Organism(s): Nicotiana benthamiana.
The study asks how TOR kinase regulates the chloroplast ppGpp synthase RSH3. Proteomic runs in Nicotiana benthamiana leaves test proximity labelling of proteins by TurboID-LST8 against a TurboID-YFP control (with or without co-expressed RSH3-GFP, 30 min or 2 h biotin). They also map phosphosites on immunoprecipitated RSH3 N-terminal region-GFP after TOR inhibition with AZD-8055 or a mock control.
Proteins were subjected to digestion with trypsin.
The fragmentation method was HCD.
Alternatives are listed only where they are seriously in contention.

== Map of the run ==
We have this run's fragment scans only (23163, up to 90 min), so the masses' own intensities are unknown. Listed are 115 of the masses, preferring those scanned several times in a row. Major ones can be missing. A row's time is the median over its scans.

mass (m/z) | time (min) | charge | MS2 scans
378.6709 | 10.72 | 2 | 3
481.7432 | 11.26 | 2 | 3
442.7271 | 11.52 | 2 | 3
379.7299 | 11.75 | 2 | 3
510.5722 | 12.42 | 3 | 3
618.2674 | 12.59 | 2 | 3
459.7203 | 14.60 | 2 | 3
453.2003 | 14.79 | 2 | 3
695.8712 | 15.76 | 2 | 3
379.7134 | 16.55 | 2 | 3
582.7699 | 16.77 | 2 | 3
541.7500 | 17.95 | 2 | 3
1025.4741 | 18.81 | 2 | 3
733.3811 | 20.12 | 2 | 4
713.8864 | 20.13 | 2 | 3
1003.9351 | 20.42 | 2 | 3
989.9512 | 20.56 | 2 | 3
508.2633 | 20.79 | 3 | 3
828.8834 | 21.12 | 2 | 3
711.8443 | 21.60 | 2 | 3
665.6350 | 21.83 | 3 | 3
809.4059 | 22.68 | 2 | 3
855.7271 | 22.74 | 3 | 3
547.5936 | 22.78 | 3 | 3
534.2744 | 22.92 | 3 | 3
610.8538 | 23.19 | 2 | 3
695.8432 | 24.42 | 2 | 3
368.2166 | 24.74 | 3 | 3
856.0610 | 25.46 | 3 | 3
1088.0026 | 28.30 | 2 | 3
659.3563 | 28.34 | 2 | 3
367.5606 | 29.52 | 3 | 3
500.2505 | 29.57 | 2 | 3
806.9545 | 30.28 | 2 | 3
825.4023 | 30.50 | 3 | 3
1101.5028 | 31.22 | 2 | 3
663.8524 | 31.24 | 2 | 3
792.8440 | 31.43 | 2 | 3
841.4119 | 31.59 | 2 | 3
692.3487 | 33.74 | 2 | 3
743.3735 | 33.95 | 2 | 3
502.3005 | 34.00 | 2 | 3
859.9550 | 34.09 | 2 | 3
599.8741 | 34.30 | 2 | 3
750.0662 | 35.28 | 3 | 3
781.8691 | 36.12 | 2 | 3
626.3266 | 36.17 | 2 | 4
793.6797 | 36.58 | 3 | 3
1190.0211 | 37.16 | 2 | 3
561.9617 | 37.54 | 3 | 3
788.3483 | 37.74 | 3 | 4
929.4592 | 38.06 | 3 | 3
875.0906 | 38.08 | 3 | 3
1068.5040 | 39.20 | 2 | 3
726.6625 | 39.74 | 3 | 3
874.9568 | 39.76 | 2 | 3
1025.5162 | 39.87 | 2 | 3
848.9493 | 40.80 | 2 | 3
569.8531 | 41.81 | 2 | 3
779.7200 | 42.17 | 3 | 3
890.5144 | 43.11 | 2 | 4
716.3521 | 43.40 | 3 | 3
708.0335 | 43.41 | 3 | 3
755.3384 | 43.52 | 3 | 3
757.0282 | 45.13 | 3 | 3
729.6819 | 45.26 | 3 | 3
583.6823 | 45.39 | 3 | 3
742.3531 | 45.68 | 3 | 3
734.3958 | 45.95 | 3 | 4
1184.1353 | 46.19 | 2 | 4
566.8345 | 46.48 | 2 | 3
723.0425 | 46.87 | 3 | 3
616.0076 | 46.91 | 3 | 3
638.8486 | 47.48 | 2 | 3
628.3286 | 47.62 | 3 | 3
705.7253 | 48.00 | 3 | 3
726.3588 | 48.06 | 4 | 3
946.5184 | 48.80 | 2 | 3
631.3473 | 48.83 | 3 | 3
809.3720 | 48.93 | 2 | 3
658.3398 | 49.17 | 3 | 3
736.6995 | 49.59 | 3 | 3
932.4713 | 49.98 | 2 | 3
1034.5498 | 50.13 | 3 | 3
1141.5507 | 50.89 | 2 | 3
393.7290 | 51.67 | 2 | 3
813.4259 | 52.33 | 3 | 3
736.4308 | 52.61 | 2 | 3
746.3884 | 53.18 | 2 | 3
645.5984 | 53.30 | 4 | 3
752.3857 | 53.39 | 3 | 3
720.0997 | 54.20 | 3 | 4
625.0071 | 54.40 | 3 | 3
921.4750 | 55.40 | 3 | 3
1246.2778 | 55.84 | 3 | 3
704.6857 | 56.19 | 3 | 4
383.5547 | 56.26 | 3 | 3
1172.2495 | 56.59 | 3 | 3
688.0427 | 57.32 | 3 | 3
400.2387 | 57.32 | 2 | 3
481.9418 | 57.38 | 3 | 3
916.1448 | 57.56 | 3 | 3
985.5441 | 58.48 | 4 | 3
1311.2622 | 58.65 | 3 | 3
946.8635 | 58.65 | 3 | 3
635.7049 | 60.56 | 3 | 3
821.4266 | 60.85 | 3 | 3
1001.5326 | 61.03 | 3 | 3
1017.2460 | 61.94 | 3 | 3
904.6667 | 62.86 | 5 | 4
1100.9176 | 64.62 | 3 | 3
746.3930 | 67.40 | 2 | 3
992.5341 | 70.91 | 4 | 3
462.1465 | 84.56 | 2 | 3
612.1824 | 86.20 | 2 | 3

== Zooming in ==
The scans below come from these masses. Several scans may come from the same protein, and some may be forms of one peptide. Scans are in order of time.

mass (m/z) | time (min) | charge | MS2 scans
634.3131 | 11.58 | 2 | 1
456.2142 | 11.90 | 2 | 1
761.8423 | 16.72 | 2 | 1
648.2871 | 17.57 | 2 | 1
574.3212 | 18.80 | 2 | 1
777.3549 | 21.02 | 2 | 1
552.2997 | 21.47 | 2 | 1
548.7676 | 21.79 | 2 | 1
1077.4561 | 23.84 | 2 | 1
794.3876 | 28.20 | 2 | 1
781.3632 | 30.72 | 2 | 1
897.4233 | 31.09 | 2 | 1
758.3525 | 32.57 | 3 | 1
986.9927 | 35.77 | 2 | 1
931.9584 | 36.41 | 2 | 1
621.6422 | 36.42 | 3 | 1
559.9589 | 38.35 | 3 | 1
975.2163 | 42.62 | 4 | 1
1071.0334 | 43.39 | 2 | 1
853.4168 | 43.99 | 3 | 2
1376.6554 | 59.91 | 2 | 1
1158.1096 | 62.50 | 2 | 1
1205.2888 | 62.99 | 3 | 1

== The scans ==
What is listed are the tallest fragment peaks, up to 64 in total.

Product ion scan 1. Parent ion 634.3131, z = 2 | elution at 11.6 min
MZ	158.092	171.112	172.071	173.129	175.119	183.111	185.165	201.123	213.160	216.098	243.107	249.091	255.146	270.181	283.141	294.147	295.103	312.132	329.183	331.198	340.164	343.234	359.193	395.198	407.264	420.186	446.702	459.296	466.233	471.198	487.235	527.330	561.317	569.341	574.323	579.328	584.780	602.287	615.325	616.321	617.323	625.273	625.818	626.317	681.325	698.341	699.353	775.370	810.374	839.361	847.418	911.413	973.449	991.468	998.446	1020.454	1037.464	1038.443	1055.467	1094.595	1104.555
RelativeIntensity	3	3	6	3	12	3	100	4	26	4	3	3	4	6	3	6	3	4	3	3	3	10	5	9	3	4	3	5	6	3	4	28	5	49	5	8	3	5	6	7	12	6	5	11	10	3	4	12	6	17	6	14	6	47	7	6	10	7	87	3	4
Plausible peptides:
1. VIGSSE(me)NTATM(ox)K	0.70
Protein: 3-ketoacyl-CoA synthase (LOC104226928, A0A1U7WF96, Nicotiana sylvestris), if the peptide is right
Matched peaks: 185.165: a2+, 1055.467: y10+, 991.468: y10-CH4SO+, 213.160: b2+, 911.413: y8+, 617.323: y6-CH4SO+, 1037.464: y10-H2O+, 681.325: y6+, 395.198: y3+, 1038.443: y10-NH3+, 998.446: y9+, 466.233: y4+, 847.418: y8-CH4SO+, 270.181: b3+, 294.147: y2+, 216.098: NT internal, 1104.555: y11-CH4SO+, 331.198: y3-CH4SO+, 584.780: y11++, 249.091: TM(ox) internal, 171.112: IG internal

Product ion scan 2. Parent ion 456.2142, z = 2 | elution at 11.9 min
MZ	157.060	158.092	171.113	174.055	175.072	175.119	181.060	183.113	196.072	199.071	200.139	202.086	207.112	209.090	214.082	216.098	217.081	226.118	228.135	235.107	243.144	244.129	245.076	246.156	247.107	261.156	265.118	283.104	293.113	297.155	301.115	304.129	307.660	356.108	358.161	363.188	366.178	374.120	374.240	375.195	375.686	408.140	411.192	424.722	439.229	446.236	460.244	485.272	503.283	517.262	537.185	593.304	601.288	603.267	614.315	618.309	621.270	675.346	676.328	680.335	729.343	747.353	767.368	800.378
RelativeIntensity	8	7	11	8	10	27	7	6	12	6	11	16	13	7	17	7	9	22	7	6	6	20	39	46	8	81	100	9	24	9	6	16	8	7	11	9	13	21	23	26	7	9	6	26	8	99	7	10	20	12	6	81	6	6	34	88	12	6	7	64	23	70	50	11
Plausible peptides:
1. GSSSFAEAR	0.99
Protein: Ketol-acid reductoisomerase (LOC104242379, A0A1U7XXS5, Nicotiana sylvestris)
Matched peaks: 446.236: y4+, 593.304: y5+, 680.335: y6+, 767.368: y7+, 246.156: y2+, 175.119: y1+, 375.195: y3+, 214.082: b3-H2O+, 297.155: y5++, 158.092: y1-NH3+, 301.115: b4-H2O+

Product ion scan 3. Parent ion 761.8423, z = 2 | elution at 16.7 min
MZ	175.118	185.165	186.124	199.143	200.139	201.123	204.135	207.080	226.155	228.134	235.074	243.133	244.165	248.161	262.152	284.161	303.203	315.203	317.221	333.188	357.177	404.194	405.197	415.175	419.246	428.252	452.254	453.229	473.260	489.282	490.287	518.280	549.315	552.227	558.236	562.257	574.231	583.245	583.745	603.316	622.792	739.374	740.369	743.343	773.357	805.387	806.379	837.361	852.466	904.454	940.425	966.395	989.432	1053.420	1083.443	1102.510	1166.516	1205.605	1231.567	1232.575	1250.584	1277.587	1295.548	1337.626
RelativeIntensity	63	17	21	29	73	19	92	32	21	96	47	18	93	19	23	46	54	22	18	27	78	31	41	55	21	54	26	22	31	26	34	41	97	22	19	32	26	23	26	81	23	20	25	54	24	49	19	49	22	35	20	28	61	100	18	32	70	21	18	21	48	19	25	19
Plausible peptides:
1. NLELSENNM(ox)EASR	0.99
Protein: 3-ketoacyl-CoA synthase (LOC104226928, A0A1U7WF96, Nicotiana sylvestris)
Matched peaks: 1053.420: y9+, 228.134: b2+, 357.177: b3+, 200.139: a2+, 1166.516: y10+, 175.118: y1+, 989.432: y9-CH4SO+, 837.361: y7+, 1102.510: y10-CH4SO+, 966.395: y8+, 333.188: y3+, 452.254: b4-H2O+, 1295.548: y11+, 773.357: y7-CH4SO+, 262.152: y2+, 453.229: b4-NH3+

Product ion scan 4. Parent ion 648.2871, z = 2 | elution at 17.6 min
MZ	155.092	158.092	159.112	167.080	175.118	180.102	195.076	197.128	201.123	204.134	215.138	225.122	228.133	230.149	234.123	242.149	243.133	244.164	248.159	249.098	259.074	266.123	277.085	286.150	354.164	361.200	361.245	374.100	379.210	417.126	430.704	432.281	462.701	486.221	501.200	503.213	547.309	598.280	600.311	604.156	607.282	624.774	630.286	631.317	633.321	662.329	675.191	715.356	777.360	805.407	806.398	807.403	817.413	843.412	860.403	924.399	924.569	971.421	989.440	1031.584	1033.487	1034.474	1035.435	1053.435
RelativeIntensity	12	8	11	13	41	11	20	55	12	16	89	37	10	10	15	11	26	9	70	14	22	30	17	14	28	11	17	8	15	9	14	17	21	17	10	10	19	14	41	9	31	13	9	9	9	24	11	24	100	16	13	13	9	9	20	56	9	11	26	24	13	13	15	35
Plausible peptides:
1. ELEM(ox)DDDALTK	0.99
Protein: Presequence protease 1, chloroplastic/mitochondrial-like (LOC104212641, A0A1U7V1K6, Nicotiana sylvestris)
Matched peaks: 777.360: y7+, 215.138: a2+, 248.159: y2+, 924.399: y8+, 225.122: b2-H2O+, 1053.435: y9+, 354.164: b3-H2O+, 989.440: y9-CH4SO+, 243.133: b2+, 662.329: y6+, 259.074: EM(ox)-H2O internal, 462.701: y8++, 860.403: y8-CH4SO+, 547.309: y5+, 277.085: EM(ox) internal, 361.245: y3+, 432.281: y4+, 1035.435: y9-H2O+, 430.704: y8-CH4SO++, 230.149: y2-H2O+, 501.200: b4-H2O+, 417.126: DDDA internal

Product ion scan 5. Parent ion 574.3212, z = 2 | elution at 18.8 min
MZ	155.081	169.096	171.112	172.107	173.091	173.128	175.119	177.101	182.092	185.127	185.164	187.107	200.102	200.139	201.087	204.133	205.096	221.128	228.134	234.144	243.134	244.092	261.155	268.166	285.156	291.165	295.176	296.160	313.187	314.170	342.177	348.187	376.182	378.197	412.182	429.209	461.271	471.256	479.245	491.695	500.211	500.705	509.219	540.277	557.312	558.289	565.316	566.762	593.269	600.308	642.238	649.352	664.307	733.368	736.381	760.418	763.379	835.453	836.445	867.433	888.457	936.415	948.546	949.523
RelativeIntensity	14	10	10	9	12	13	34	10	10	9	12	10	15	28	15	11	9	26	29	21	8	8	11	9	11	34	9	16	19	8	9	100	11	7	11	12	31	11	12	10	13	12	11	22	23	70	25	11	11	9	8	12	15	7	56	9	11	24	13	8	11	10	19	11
Plausible peptides:
1. QALVSAVTSGSK	0.99
Protein: Dihydroorotase, mitochondrial (LOC104247864, A0A1U7YJY5, Nicotiana sylvestris)
Matched peaks: 736.381: y8+, 291.165: y3+, 565.316: precursor-H2O++, 835.453: y9+, 234.144: y2+, 313.187: b3+, 948.546: y10+, 296.160: b3-NH3+, 200.102: b2+, 479.245: y5+, 649.352: y7+, 182.092: b2-H2O+, 295.176: b3-H2O+, 172.107: a2+, 378.197: y4+

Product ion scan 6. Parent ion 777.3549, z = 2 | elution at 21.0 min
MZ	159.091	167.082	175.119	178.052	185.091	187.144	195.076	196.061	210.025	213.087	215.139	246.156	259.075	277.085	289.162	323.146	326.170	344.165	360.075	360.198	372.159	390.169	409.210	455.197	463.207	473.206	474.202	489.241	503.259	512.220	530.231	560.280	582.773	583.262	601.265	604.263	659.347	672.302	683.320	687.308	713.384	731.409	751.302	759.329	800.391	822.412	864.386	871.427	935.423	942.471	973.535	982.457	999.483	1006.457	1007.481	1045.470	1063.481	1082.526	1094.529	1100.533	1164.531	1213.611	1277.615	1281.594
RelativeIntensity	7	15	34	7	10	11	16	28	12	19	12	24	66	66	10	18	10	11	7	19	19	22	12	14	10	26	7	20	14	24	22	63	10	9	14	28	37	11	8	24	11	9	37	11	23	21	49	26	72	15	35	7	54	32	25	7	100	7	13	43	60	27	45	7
Plausible peptides:
1. EM(ox)LTGAALM(ox)DEANR	0.90
Protein: Glucose-6-phosphate isomerase (LOC104220853, A0A1U7W784, Nicotiana sylvestris)
Matched peaks: 1063.481: y10+, 935.423: y8+, 259.075: b2-H2O+, 277.085: b2+, 1164.531: y11+, 999.483: y10-CH4SO+, 864.386: y7+, 1277.615: y12+, 1100.533: y11-CH4SO+, 751.302: y6+, 175.119: y1+, 1006.457: y9+, 604.263: y5+, 1213.611: y12-CH4SO+, 473.206: b4-H2O+, 871.427: y8-CH4SO+, 687.308: y6-CH4SO+, 800.391: y7-CH4SO+, 390.169: b3+, 530.231: b5-H2O+, 489.241: y4+, 372.159: b3-H2O+, 213.087: b2-CH4SO+, 360.198: y3+, 601.265: b6-H2O+, 215.139: LT internal, 187.144: LT-CO internal, 672.302: b7-H2O+, 326.170: b3-CH4SO+, 289.162: y2+, 582.773: y11++, 1045.470: y10-H2O+

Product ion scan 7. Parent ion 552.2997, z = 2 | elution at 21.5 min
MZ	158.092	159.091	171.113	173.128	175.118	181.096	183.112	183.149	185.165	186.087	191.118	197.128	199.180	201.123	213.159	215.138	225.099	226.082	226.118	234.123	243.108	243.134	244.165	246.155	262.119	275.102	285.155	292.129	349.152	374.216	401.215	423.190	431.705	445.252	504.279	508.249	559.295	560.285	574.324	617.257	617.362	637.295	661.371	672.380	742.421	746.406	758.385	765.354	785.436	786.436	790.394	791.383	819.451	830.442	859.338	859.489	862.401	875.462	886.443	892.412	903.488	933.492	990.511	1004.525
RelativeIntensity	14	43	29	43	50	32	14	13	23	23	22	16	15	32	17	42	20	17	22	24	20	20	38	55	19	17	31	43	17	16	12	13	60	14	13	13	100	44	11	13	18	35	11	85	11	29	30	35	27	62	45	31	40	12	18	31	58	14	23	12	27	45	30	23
Plausible peptides:
1. VANFINAAGAR	0.99
Protein: cysteine desulfurase (LOC104232356, A0A1U7X2E5, Nicotiana sylvestris)
Matched peaks: 559.295: y6+, 672.380: y7+, 246.155: y2+, 175.118: y1+, 933.492: y9+, 819.451: y8+, 285.155: b3+, 171.113: b2+, 1004.525: y10+, 374.216: y4+, 445.252: y5+, 158.092: y1-NH3+

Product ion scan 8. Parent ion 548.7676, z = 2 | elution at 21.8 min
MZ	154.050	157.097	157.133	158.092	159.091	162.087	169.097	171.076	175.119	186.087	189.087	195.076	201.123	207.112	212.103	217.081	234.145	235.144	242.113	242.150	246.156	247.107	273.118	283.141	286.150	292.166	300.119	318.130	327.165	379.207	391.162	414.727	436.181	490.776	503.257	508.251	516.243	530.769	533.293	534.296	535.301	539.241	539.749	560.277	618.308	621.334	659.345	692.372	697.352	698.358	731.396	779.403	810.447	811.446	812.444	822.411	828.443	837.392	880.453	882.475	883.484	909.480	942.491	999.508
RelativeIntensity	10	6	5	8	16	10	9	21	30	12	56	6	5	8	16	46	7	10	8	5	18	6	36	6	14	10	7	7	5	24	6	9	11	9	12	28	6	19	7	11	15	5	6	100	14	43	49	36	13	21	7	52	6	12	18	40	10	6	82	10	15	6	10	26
Plausible peptides:
1. TDTSALEGFR	0.55
2. SETSALEGFR	0.35
Another sequence also explains some of the peaks.
Matched peaks (first sequence): 880.453: y8+, 189.087: a2+, 779.403: y7+, 217.081: b2+, 621.334: y5+, 692.372: y6+, 175.119: y1+, 508.251: y4+, 379.207: y3+, 158.092: y1-NH3+, 300.119: b3-H2O+, 318.130: b3+

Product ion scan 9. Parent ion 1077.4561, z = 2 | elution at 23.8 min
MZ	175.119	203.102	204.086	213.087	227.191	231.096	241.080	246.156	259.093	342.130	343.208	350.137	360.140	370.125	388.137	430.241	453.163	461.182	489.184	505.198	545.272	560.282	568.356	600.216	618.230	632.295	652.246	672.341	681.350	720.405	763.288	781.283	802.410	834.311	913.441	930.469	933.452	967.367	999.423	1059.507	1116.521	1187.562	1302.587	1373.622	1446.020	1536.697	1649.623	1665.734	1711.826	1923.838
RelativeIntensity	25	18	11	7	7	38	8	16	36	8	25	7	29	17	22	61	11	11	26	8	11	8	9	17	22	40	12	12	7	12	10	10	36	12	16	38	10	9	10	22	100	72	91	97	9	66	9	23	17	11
Plausible peptides: no peptide assigned

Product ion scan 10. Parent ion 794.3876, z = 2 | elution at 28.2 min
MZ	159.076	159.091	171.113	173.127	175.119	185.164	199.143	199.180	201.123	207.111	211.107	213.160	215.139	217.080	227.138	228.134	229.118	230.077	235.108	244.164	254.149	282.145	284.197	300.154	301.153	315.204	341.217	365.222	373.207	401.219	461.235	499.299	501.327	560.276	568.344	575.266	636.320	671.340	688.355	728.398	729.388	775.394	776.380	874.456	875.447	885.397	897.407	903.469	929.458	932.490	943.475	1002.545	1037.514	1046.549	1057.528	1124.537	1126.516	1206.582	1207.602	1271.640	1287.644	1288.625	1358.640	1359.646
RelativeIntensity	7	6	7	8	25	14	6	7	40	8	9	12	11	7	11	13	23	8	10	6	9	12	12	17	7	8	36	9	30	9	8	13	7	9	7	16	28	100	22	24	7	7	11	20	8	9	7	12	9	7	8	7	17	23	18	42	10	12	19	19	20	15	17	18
Plausible peptides:
1. EVAYSYSVLSDPEK with an M+1 precursor	0.99
Protein: Chaperone protein dnaJ 15 (LOC104231038, A0A1U7X707, Nicotiana sylvestris)
Matched peaks: 1124.537: y10+, 201.123: a2+, 373.207: y3+, 229.118: b2+, 688.355: y6+, 874.456: y8+, 1359.646: y12+ M+1, 300.154: b3+, 1037.514: y9+, 1358.640: y12+, 575.266: y5+, 282.145: b3-H2O+, 211.107: b2-H2O+

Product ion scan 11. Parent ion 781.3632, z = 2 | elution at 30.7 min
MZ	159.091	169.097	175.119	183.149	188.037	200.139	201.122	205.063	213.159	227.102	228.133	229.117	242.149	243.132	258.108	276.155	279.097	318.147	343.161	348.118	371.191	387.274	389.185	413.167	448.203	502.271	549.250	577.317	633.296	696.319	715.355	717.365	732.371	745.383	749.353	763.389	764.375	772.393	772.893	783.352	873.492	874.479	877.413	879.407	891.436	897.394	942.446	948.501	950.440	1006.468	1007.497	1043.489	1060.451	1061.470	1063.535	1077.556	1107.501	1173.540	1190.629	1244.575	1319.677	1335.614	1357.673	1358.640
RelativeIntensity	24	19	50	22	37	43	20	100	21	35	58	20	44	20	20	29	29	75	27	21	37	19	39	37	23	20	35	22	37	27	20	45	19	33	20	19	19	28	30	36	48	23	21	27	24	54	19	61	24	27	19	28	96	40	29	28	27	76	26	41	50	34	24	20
Plausible peptides:
1. GM(ox)LALYNSFTGDEK	0.99
Protein: a variant or close relative of Ketol-acid reductoisomerase (LOC104242379, A0A1U7XXS5, Nicotiana sylvestris)
Matched peaks: 205.063: b2+, 1060.451: y9+, 1173.540: y10+, 318.147: b3+, 897.394: y8+, 1244.575: y11+, 389.185: b4+, 783.352: y7+, 549.250: y5+, 276.155: y2+, 696.319: y6+, 1357.673: y12+, 448.203: y4+, 502.271: b5+

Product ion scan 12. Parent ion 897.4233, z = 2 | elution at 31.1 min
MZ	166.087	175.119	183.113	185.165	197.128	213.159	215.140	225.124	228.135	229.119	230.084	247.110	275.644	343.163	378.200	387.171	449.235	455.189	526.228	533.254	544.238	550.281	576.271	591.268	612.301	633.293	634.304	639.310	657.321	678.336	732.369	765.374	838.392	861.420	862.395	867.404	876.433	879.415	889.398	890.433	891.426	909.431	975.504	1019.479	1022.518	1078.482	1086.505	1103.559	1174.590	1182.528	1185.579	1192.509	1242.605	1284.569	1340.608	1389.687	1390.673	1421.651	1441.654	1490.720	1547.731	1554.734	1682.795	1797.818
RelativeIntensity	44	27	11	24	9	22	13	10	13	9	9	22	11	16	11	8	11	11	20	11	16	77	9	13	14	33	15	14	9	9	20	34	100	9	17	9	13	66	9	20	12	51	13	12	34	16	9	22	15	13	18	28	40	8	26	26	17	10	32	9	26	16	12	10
Plausible peptides:
1. VM(ox)GTFGYLAPEYASSGK	0.99
Protein: non-specific serine/threonine protein kinase (LOC104230508, A0A1U7X440, Nicotiana sylvestris)
Matched peaks: 838.392: y8+, 909.431: y9+, 1242.605: y12+, 765.374: y15-H2O++, 1022.518: y10+, 1547.731: y15+, 1389.687: y13+, 247.110: b2+, 1185.579: y11+, 612.301: y6+, 1182.528: b11+, 591.268: b6-H2O+, 891.426: y9-H2O+, 378.200: y4+, 449.235: y5+, 183.113: b2-CH4SO+, 867.404: b8-H2O+, 1490.720: y14+, 387.171: b4-H2O+

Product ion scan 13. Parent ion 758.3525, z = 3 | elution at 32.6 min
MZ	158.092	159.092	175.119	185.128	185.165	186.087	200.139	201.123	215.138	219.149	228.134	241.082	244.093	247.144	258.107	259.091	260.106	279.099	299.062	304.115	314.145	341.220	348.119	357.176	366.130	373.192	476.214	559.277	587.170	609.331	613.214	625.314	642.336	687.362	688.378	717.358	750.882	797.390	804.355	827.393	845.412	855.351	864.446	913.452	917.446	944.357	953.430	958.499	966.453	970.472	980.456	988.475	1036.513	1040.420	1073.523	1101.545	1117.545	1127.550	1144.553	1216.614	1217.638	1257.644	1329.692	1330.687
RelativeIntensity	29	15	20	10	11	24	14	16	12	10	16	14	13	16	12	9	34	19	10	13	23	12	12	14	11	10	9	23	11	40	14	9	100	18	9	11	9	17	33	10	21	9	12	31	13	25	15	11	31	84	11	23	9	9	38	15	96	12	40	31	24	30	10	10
Plausible peptides:
1. NAQEEEGGELVFGGVDPNHFK	0.90
Protein: Aspartic proteinase A1-like (LOC104216042, A0A1U7VHB7, Nicotiana sylvestris)
Matched peaks: 642.336: y5+, 1117.545: y10+, 970.472: y9+, 1216.614: y11+, 913.452: y8+, 158.092: a2+, 944.357: b9+, 186.087: b2+, 559.277: y10++, 314.145: b3+, 357.176: GGEL internal, 244.093: EGG internal, 980.456: y18++, 1330.687: y12+ M+1, 1329.692: y12+, 1040.420: b10-NH3+, 625.314: y5-NH3+

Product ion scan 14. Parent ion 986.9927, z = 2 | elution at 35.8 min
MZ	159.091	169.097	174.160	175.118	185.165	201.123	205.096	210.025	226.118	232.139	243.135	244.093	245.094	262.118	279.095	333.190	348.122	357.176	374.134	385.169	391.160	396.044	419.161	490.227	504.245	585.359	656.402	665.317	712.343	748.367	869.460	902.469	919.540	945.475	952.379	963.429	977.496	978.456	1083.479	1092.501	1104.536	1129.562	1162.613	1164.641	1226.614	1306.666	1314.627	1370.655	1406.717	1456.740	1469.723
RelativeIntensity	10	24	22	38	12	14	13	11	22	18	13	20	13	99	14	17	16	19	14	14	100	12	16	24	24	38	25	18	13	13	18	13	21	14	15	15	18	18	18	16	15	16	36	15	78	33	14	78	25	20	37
Plausible peptides:
1. FNEIVGSPYYM(ox)APEVLK	0.99
Protein: non-specific serine/threonine protein kinase (LOC104218676, A0A1U7VMC8, Nicotiana sylvestris)
Matched peaks: 391.160: b3+, 262.118: b2+, 1226.614: y10+, 1370.655: y12+, 585.359: y5+, 1469.723: y13+, 1162.613: y10-CH4SO+, 1306.666: y12-CH4SO+, 656.402: y6+, 169.097: AP internal, 504.245: b4+, 244.093: NE internal, 357.176: NEI internal, 1129.562: y9+, 374.134: b3-NH3+, 243.135: EI internal, 245.094: b2-NH3+

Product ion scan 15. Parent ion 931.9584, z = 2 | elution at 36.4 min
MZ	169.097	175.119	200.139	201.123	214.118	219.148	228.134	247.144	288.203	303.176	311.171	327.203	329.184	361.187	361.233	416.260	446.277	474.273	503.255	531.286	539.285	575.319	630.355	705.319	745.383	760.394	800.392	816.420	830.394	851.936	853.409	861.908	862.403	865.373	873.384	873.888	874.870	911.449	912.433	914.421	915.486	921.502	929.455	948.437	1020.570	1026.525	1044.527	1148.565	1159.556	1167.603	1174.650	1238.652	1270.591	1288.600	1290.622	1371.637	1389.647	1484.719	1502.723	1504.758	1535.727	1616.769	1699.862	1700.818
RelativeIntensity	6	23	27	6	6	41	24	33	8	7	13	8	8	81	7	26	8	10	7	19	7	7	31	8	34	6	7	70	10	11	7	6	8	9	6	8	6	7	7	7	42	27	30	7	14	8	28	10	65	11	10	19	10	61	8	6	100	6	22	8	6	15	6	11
Plausible peptides:
1. FVNLTEDEVADVDQLR	0.99
Protein: cysteine desulfurase (LOC104232356, A0A1U7X2E5, Nicotiana sylvestris)
Matched peaks: 1389.647: y12+, 361.187: b3+, 816.420: y7+, 1159.556: y10+, 1288.600: y11+, 915.486: y8+, 219.148: a2+, 745.383: y6+, 247.144: b2+, 630.355: y5+, 1044.527: y9+, 200.139: NL-CO internal, 416.260: y3+, 228.134: NL internal, 175.119: y1+, 1502.723: y13+, 531.286: y4+, 1616.769: y14+, 311.171: NLT-H2O internal, 474.273: b4+, 1270.591: y11-H2O+, 1026.525: y9-H2O+, 288.203: y2+, 329.184: NLT internal, 446.277: a4+, 327.203: VNL internal, 575.319: b5+, 948.437: b8+, 1371.637: y12-H2O+, 1484.719: y13-H2O+, 214.118: VN internal
Further peaks fit a co-eluting peptide: KQETVEDVPC(cam)GNTVAM(ox)VGLDQFITK/3 at m/z 932.46, with 830.394: b7+, 921.502: y8+, 929.455: b8+, 1020.570: y9+, 1167.603: y10+

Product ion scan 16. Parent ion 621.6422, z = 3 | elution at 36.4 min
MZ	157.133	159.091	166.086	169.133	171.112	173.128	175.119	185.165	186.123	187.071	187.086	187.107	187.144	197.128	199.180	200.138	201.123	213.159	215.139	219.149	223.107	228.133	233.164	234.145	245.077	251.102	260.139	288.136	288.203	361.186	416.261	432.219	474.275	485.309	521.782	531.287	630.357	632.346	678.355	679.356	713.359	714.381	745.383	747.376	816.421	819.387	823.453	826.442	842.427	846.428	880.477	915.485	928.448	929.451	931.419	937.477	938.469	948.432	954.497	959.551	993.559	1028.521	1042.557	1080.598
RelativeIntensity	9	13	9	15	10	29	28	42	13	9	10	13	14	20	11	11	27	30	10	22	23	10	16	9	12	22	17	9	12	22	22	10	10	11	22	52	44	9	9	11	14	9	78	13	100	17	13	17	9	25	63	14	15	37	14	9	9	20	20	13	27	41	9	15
Same neutral mass as scan 15, at another charge and at about the same time. The peaks in common include that scan's y1+, y2+, y3+, y4+, y5+, y6+, y7+ and y8+.
Plausible peptides:
1. FVNLTEDEVADVDQLR	0.99
Protein: cysteine desulfurase (LOC104232356, A0A1U7X2E5, Nicotiana sylvestris)
Matched peaks: 816.421: y7+, 745.383: y6+, 531.287: y4+, 630.357: y5+, 175.119: y1+, 416.261: y3+, 219.149: a2+, 361.186: b3+, 948.432: b8+, 819.387: b7+, 915.485: y8+, 288.203: y2+, 474.275: b4+
Further peaks fit a co-eluting peptide: YSIGSFELLSK/2 at m/z 622.33, with 234.145: y2+, 251.102: b2+, 823.453: y7+, 880.477: y8+, 993.559: y9+, 1080.598: y10+

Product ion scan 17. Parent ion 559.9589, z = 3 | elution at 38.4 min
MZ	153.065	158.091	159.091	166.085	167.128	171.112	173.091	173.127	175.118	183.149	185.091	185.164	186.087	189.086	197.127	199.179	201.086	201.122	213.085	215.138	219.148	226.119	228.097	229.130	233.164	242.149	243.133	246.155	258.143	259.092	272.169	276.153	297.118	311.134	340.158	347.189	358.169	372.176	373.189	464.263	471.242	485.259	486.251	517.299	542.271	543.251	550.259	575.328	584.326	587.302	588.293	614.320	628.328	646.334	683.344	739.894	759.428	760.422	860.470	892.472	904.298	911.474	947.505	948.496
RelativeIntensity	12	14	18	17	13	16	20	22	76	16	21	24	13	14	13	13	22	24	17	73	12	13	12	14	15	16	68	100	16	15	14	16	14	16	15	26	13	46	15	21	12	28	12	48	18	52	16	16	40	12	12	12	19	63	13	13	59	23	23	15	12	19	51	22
Plausible peptides:
1. IEELVM(ox)STLEGLAEK	0.99
Protein: Presequence protease 1, chloroplastic/mitochondrial-like (LOC104212641, A0A1U7V1K6, Nicotiana sylvestris)
Matched peaks: 215.138: a2+, 243.133: b2+, 646.334: y6+, 759.428: y7+, 947.505: y9+, 517.299: y5+, 372.176: b3+, 584.326: b5+, 485.259: b4+, 347.189: y3+, 860.470: y8+, 628.328: y6-H2O+, 258.143: y2-H2O+, 276.153: y2+, 242.149: GLA internal, 471.242: EELV internal, 588.293: y11-H2O++

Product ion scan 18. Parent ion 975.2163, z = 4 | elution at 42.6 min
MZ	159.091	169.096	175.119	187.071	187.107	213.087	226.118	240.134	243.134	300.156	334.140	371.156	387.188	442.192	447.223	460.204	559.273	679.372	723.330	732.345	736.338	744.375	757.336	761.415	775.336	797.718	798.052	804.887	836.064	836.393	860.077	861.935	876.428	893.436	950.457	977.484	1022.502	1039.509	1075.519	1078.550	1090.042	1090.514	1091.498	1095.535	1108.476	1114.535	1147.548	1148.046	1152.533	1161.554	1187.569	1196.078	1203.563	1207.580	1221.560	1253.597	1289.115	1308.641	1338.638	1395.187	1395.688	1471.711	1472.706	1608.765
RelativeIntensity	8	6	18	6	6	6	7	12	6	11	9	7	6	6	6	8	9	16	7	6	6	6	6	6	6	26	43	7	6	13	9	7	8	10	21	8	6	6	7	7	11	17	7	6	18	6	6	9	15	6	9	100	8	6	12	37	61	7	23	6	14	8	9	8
Plausible peptides:
1. VSAETASEFGELVADPDTNELLHYTEKPETFVSDR with an M+1 precursor	0.99
Protein: Mannose-1-phosphate guanyltransferase alpha-B (LOC107773227, A0A1S3Y7B8, Nicotiana tabacum)
Matched peaks: 1196.078: y20++, 1289.115: y22++, 798.052: y20+++ M+1, 1253.597: y21++, 797.718: y20+++, 1338.638: y23++, 950.457: y8+, 1108.476: b11+, 175.119: y1+, 1395.688: y24++ M+1, 836.393: y21+++ M+1, 240.134: b3-H2O+, 1221.560: b12+, 300.156: GEL internal, 1090.042: y18++, 559.273: b6+, 1148.046: y19++ M+1, 1187.569: y20-NH3++, 334.140: EFG internal, 1472.706: y12+ M+1, 1608.765: y13+, 1471.711: y12+, 1203.563: b12-H2O+, 1308.641: y11+, 1078.550: y9+, 804.887: y13++, 836.064: y21+++, 447.223: FGEL internal, 757.336: b8-H2O+, 187.107: b2+, 169.096: b2-H2O+, 387.188: b4+, 1039.509: y17++, 213.087: DP internal, 1147.548: y19++, 1207.580: y10+, 187.071: GE internal, 1395.187: y24++, 243.134: EL internal, 775.336: b8+

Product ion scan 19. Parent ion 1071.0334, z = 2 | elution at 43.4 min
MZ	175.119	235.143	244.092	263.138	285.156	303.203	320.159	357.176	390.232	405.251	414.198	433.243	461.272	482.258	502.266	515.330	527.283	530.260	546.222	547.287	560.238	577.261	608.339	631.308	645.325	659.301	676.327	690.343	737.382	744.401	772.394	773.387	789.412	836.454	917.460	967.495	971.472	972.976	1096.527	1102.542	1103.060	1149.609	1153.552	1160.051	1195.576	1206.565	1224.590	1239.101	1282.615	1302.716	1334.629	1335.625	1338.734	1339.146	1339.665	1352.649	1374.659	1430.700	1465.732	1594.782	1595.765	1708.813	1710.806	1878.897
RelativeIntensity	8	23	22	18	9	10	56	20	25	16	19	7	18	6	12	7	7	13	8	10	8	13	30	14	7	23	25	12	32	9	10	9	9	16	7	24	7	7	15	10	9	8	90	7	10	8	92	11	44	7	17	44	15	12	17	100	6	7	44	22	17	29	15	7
Plausible peptides:
1. VYGLNEIQAGEMVEFASGVK	0.99
Protein: ATP synthase subunit alpha (atp1, Q5M9V4, Nicotiana tabacum)
Matched peaks: 1352.649: y13+, 1224.590: y12+, 1153.552: y11+, 320.159: b3+, 1465.732: y14+, 1335.625: y13-NH3+, 737.382: y7+, 608.339: y6+, 1708.813: y16+, 390.232: y4+, 676.327: b6+, 967.495: y9+, 659.301: b6-NH3+, 235.143: a2+, 244.092: NE internal, 1594.782: y15+, 357.176: LNE internal, 414.198: GLNE internal, 263.138: b2+, 461.272: y5+, 1334.629: y13-H2O+, 405.251: a4+, 836.454: y8+, 1096.527: y10+, 530.260: b5-NH3+, 303.203: y3+, 772.394: b7-NH3+, 547.287: b5+, 285.156: GLN internal, 789.412: b7+, 1206.565: y12-H2O+, 917.460: b8+, 971.472: b9-NH3+, 433.243: b4+

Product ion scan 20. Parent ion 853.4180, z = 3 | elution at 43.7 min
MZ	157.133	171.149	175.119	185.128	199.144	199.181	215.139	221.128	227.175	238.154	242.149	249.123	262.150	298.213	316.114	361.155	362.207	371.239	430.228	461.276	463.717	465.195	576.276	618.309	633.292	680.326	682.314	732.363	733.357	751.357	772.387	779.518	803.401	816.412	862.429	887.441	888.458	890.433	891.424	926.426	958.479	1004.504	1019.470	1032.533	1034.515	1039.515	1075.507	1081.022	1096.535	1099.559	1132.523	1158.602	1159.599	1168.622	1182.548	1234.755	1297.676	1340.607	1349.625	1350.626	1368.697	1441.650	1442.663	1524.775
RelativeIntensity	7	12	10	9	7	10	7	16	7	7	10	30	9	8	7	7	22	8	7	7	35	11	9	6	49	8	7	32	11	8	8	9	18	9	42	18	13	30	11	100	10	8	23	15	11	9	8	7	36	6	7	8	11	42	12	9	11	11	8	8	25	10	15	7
Plausible peptides:
1. VVSTETAQAFADEIGIPFM(ox)ETSAK	0.90
Protein: GTP-binding protein YPTM2 (LOC107801023, A0A1S4ASQ4, Nicotiana tabacum)
Matched peaks: 926.426: y8+, 862.429: y8-CH4SO+, 1096.535: y10+, 463.717: y8++, 887.441: b9+, 1032.533: y10-CH4SO+, 171.149: a2+, 1034.515: b10+, 816.412: b8+, 1039.515: y9+, 1350.626: b13+ M+1, 1349.625: b13+, 199.144: b2+, 682.314: y6+, 316.114: ADE internal, 618.309: y6-CH4SO+

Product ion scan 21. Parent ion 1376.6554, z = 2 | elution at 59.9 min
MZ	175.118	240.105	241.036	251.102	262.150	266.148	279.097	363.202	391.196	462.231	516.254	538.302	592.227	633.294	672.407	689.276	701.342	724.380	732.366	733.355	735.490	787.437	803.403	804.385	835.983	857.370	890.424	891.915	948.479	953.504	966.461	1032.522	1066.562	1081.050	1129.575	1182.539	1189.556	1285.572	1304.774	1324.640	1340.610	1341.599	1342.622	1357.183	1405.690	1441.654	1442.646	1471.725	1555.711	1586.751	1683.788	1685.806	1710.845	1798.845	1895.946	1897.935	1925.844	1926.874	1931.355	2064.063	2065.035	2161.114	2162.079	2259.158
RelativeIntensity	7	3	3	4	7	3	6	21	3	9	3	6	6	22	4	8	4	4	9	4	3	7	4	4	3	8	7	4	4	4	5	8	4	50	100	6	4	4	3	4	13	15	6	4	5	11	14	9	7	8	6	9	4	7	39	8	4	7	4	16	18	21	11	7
Plausible peptides:
1. DYTDPPPAPLVDFEELTQWSLYR	0.99
Protein: Aquaporin PIP2-4 (LOC104229290, A0A1U7WNQ1, Nicotiana sylvestris)
Matched peaks: 1129.575: y19++, 1081.050: y18++, 1895.946: y15+, 2161.114: y18+, 363.202: PPPA internal, 2064.063: y17+, 1685.806: y13+, 1471.725: y11+, 1032.522: y17++, 1586.751: y12+, 857.370: b8+, 689.276: b6+, 175.118: y1+, 592.227: b5+, 538.302: y4+, 279.097: b2+, 724.380: y5+, 1066.562: y8+, 251.102: a2+, 1324.640: y10+, 948.479: y15++, 266.148: PPA internal

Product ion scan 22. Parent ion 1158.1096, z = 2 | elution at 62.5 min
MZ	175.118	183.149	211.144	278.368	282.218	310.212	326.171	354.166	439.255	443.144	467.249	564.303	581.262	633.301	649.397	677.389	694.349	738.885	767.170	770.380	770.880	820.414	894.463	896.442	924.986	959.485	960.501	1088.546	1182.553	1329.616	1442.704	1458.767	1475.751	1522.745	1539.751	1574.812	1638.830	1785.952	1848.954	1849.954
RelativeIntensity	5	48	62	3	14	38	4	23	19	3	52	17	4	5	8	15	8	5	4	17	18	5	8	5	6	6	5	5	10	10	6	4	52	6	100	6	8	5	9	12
Plausible peptides:
1. (pyro)-QELLPLVPLFC(cam)QSLLEM(ox)GTK	0.99
Protein: Presequence protease 1, chloroplastic/mitochondrial-like (LOC104212641, A0A1U7V1K6, Nicotiana sylvestris)
Matched peaks: 1539.751: y13+, 211.144: LP internal, 467.249: b4+, 1475.751: y13-CH4SO+, 183.149: LP-CO internal, 310.212: PLV internal, 354.166: b3+, 439.255: a4+, 770.880: y13++ M+1, 564.303: b5+, 770.380: y13++, 677.389: b6+, 1849.954: y16+ M+1, 1182.553: y10+, 1329.616: y11+, 1848.954: y16+, 649.397: a6+, 694.349: y6+, 1638.830: y14+, 894.463: y8+, 1442.704: y12+, 924.986: y16++, 1522.745: y13-NH3+, 326.171: a3+, 581.262: y5+

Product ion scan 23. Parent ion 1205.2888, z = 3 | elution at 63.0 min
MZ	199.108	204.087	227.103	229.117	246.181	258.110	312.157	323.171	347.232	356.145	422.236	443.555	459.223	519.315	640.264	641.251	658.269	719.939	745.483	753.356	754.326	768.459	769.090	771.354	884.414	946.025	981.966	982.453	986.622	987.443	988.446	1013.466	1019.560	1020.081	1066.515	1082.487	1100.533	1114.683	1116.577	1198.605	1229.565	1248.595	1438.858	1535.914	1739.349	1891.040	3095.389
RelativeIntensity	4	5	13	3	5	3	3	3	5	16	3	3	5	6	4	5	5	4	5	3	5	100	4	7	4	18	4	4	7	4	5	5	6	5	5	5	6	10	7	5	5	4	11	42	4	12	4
Plausible peptides:
1. IDNADELLESFLESFPEEPPQVQLQLLTATVK	0.90
Protein: Beta-adaptin-like protein (LOC104215712, A0A1U7V6T5, Nicotiana sylvestris)
Matched peaks: 768.459: y14++, 1535.914: y14+, 946.025: y17++, 356.145: PEE internal, 227.103: PE internal, 1891.040: y17+, 1438.858: y13+, 1114.683: y10+, 771.354: b7+, 986.622: y9+, 519.315: y5+, 1019.560: y18++, 658.269: b6+, 754.326: b7-NH3+, 1013.466: b9+, 347.232: y3+, 246.181: y2+, 745.483: y7+, 1082.487: b10-H2O+, 641.251: b6-NH3+, 1229.565: b11-H2O+, 719.939: y13++, 199.108: PE-CO internal, 640.264: b6-H2O+, 422.236: PPQV internal, 323.171: PPQ internal, 753.356: b7-H2O+, 229.117: b2+

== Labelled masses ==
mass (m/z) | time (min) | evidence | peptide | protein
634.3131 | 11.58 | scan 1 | VIGSSE(me)NTATM(ox)K (uncertain) | 3-ketoacyl-CoA synthase (A0A1U7WF96), if the peptide is right
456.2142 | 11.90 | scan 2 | GSSSFAEAR | Ketol-acid reductoisomerase (A0A1U7XXS5)
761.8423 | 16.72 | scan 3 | NLELSENNM(ox)EASR | 3-ketoacyl-CoA synthase (A0A1U7WF96)
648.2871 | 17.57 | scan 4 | ELEM(ox)DDDALTK | Presequence protease 1, chloroplastic/mitochondrial-like (A0A1U7V1K6)
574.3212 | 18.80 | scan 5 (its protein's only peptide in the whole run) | QALVSAVTSGSK | Dihydroorotase, mitochondrial (A0A1U7YJY5) (rests on one peptide)
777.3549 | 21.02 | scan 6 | EM(ox)LTGAALM(ox)DEANR | Glucose-6-phosphate isomerase (A0A1U7W784)
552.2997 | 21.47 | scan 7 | VANFINAAGAR | cysteine desulfurase (A0A1U7X2E5)
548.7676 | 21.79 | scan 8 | TDTSALEGFR (uncertain) | -
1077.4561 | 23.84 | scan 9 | unknown | -
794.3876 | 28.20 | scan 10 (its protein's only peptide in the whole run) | EVAYSYSVLSDPEK with an M+1 precursor | Chaperone protein dnaJ 15 (A0A1U7X707) (rests on one peptide)
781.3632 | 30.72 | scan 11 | GM(ox)LALYNSFTGDEK | a variant or close relative of Ketol-acid reductoisomerase (A0A1U7XXS5)
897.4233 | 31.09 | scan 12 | VM(ox)GTFGYLAPEYASSGK | non-specific serine/threonine protein kinase (A0A1U7X440)
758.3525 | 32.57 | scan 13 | NAQEEEGGELVFGGVDPNHFK | Aspartic proteinase A1-like (A0A1U7VHB7)
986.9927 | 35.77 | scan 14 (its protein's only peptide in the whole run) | FNEIVGSPYYM(ox)APEVLK | non-specific serine/threonine protein kinase (A0A1U7VMC8) (rests on one peptide)
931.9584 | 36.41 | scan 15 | FVNLTEDEVADVDQLR | cysteine desulfurase (A0A1U7X2E5)
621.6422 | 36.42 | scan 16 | FVNLTEDEVADVDQLR | cysteine desulfurase (A0A1U7X2E5)
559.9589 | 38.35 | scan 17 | IEELVM(ox)STLEGLAEK | Presequence protease 1, chloroplastic/mitochondrial-like (A0A1U7V1K6)
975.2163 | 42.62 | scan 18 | VSAETASEFGELVADPDTNELLHYTEKPETFVSDR with an M+1 precursor | Mannose-1-phosphate guanyltransferase alpha-B (A0A1S3Y7B8)
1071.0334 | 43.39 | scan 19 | VYGLNEIQAGEMVEFASGVK | atp1
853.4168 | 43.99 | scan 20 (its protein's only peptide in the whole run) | VVSTETAQAFADEIGIPFM(ox)ETSAK | GTP-binding protein YPTM2 (A0A1S4ASQ4) (rests on one peptide)
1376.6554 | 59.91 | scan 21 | DYTDPPPAPLVDFEELTQWSLYR | Aquaporin PIP2-4 (A0A1U7WNQ1)
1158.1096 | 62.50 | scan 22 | (pyro)-QELLPLVPLFC(cam)QSLLEM(ox)GTK | Presequence protease 1, chloroplastic/mitochondrial-like (A0A1U7V1K6)
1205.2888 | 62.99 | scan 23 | IDNADELLESFLESFPEEPPQVQLQLLTATVK | Beta-adaptin-like protein (A0A1U7V6T5)

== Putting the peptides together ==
- Scans 2 and 11: 2 peptides of Ketol-acid reductoisomerase (LOC104242379, A0A1U7XXS5, Nicotiana sylvestris) or of its close relatives.
- Scans 4, 17 and 22: 3 peptides of Presequence protease 1, chloroplastic/mitochondrial-like (LOC104212641, A0A1U7V1K6, Nicotiana sylvestris). These scans cover residues 453-467, 665-684 and 970-980 of its 1072 residues.
- Scans 7, 15 and 16: 2 peptides of cysteine desulfurase (LOC104232356, A0A1U7X2E5, Nicotiana sylvestris). These scans cover residues 138-148 and 205-220 of its 476 residues.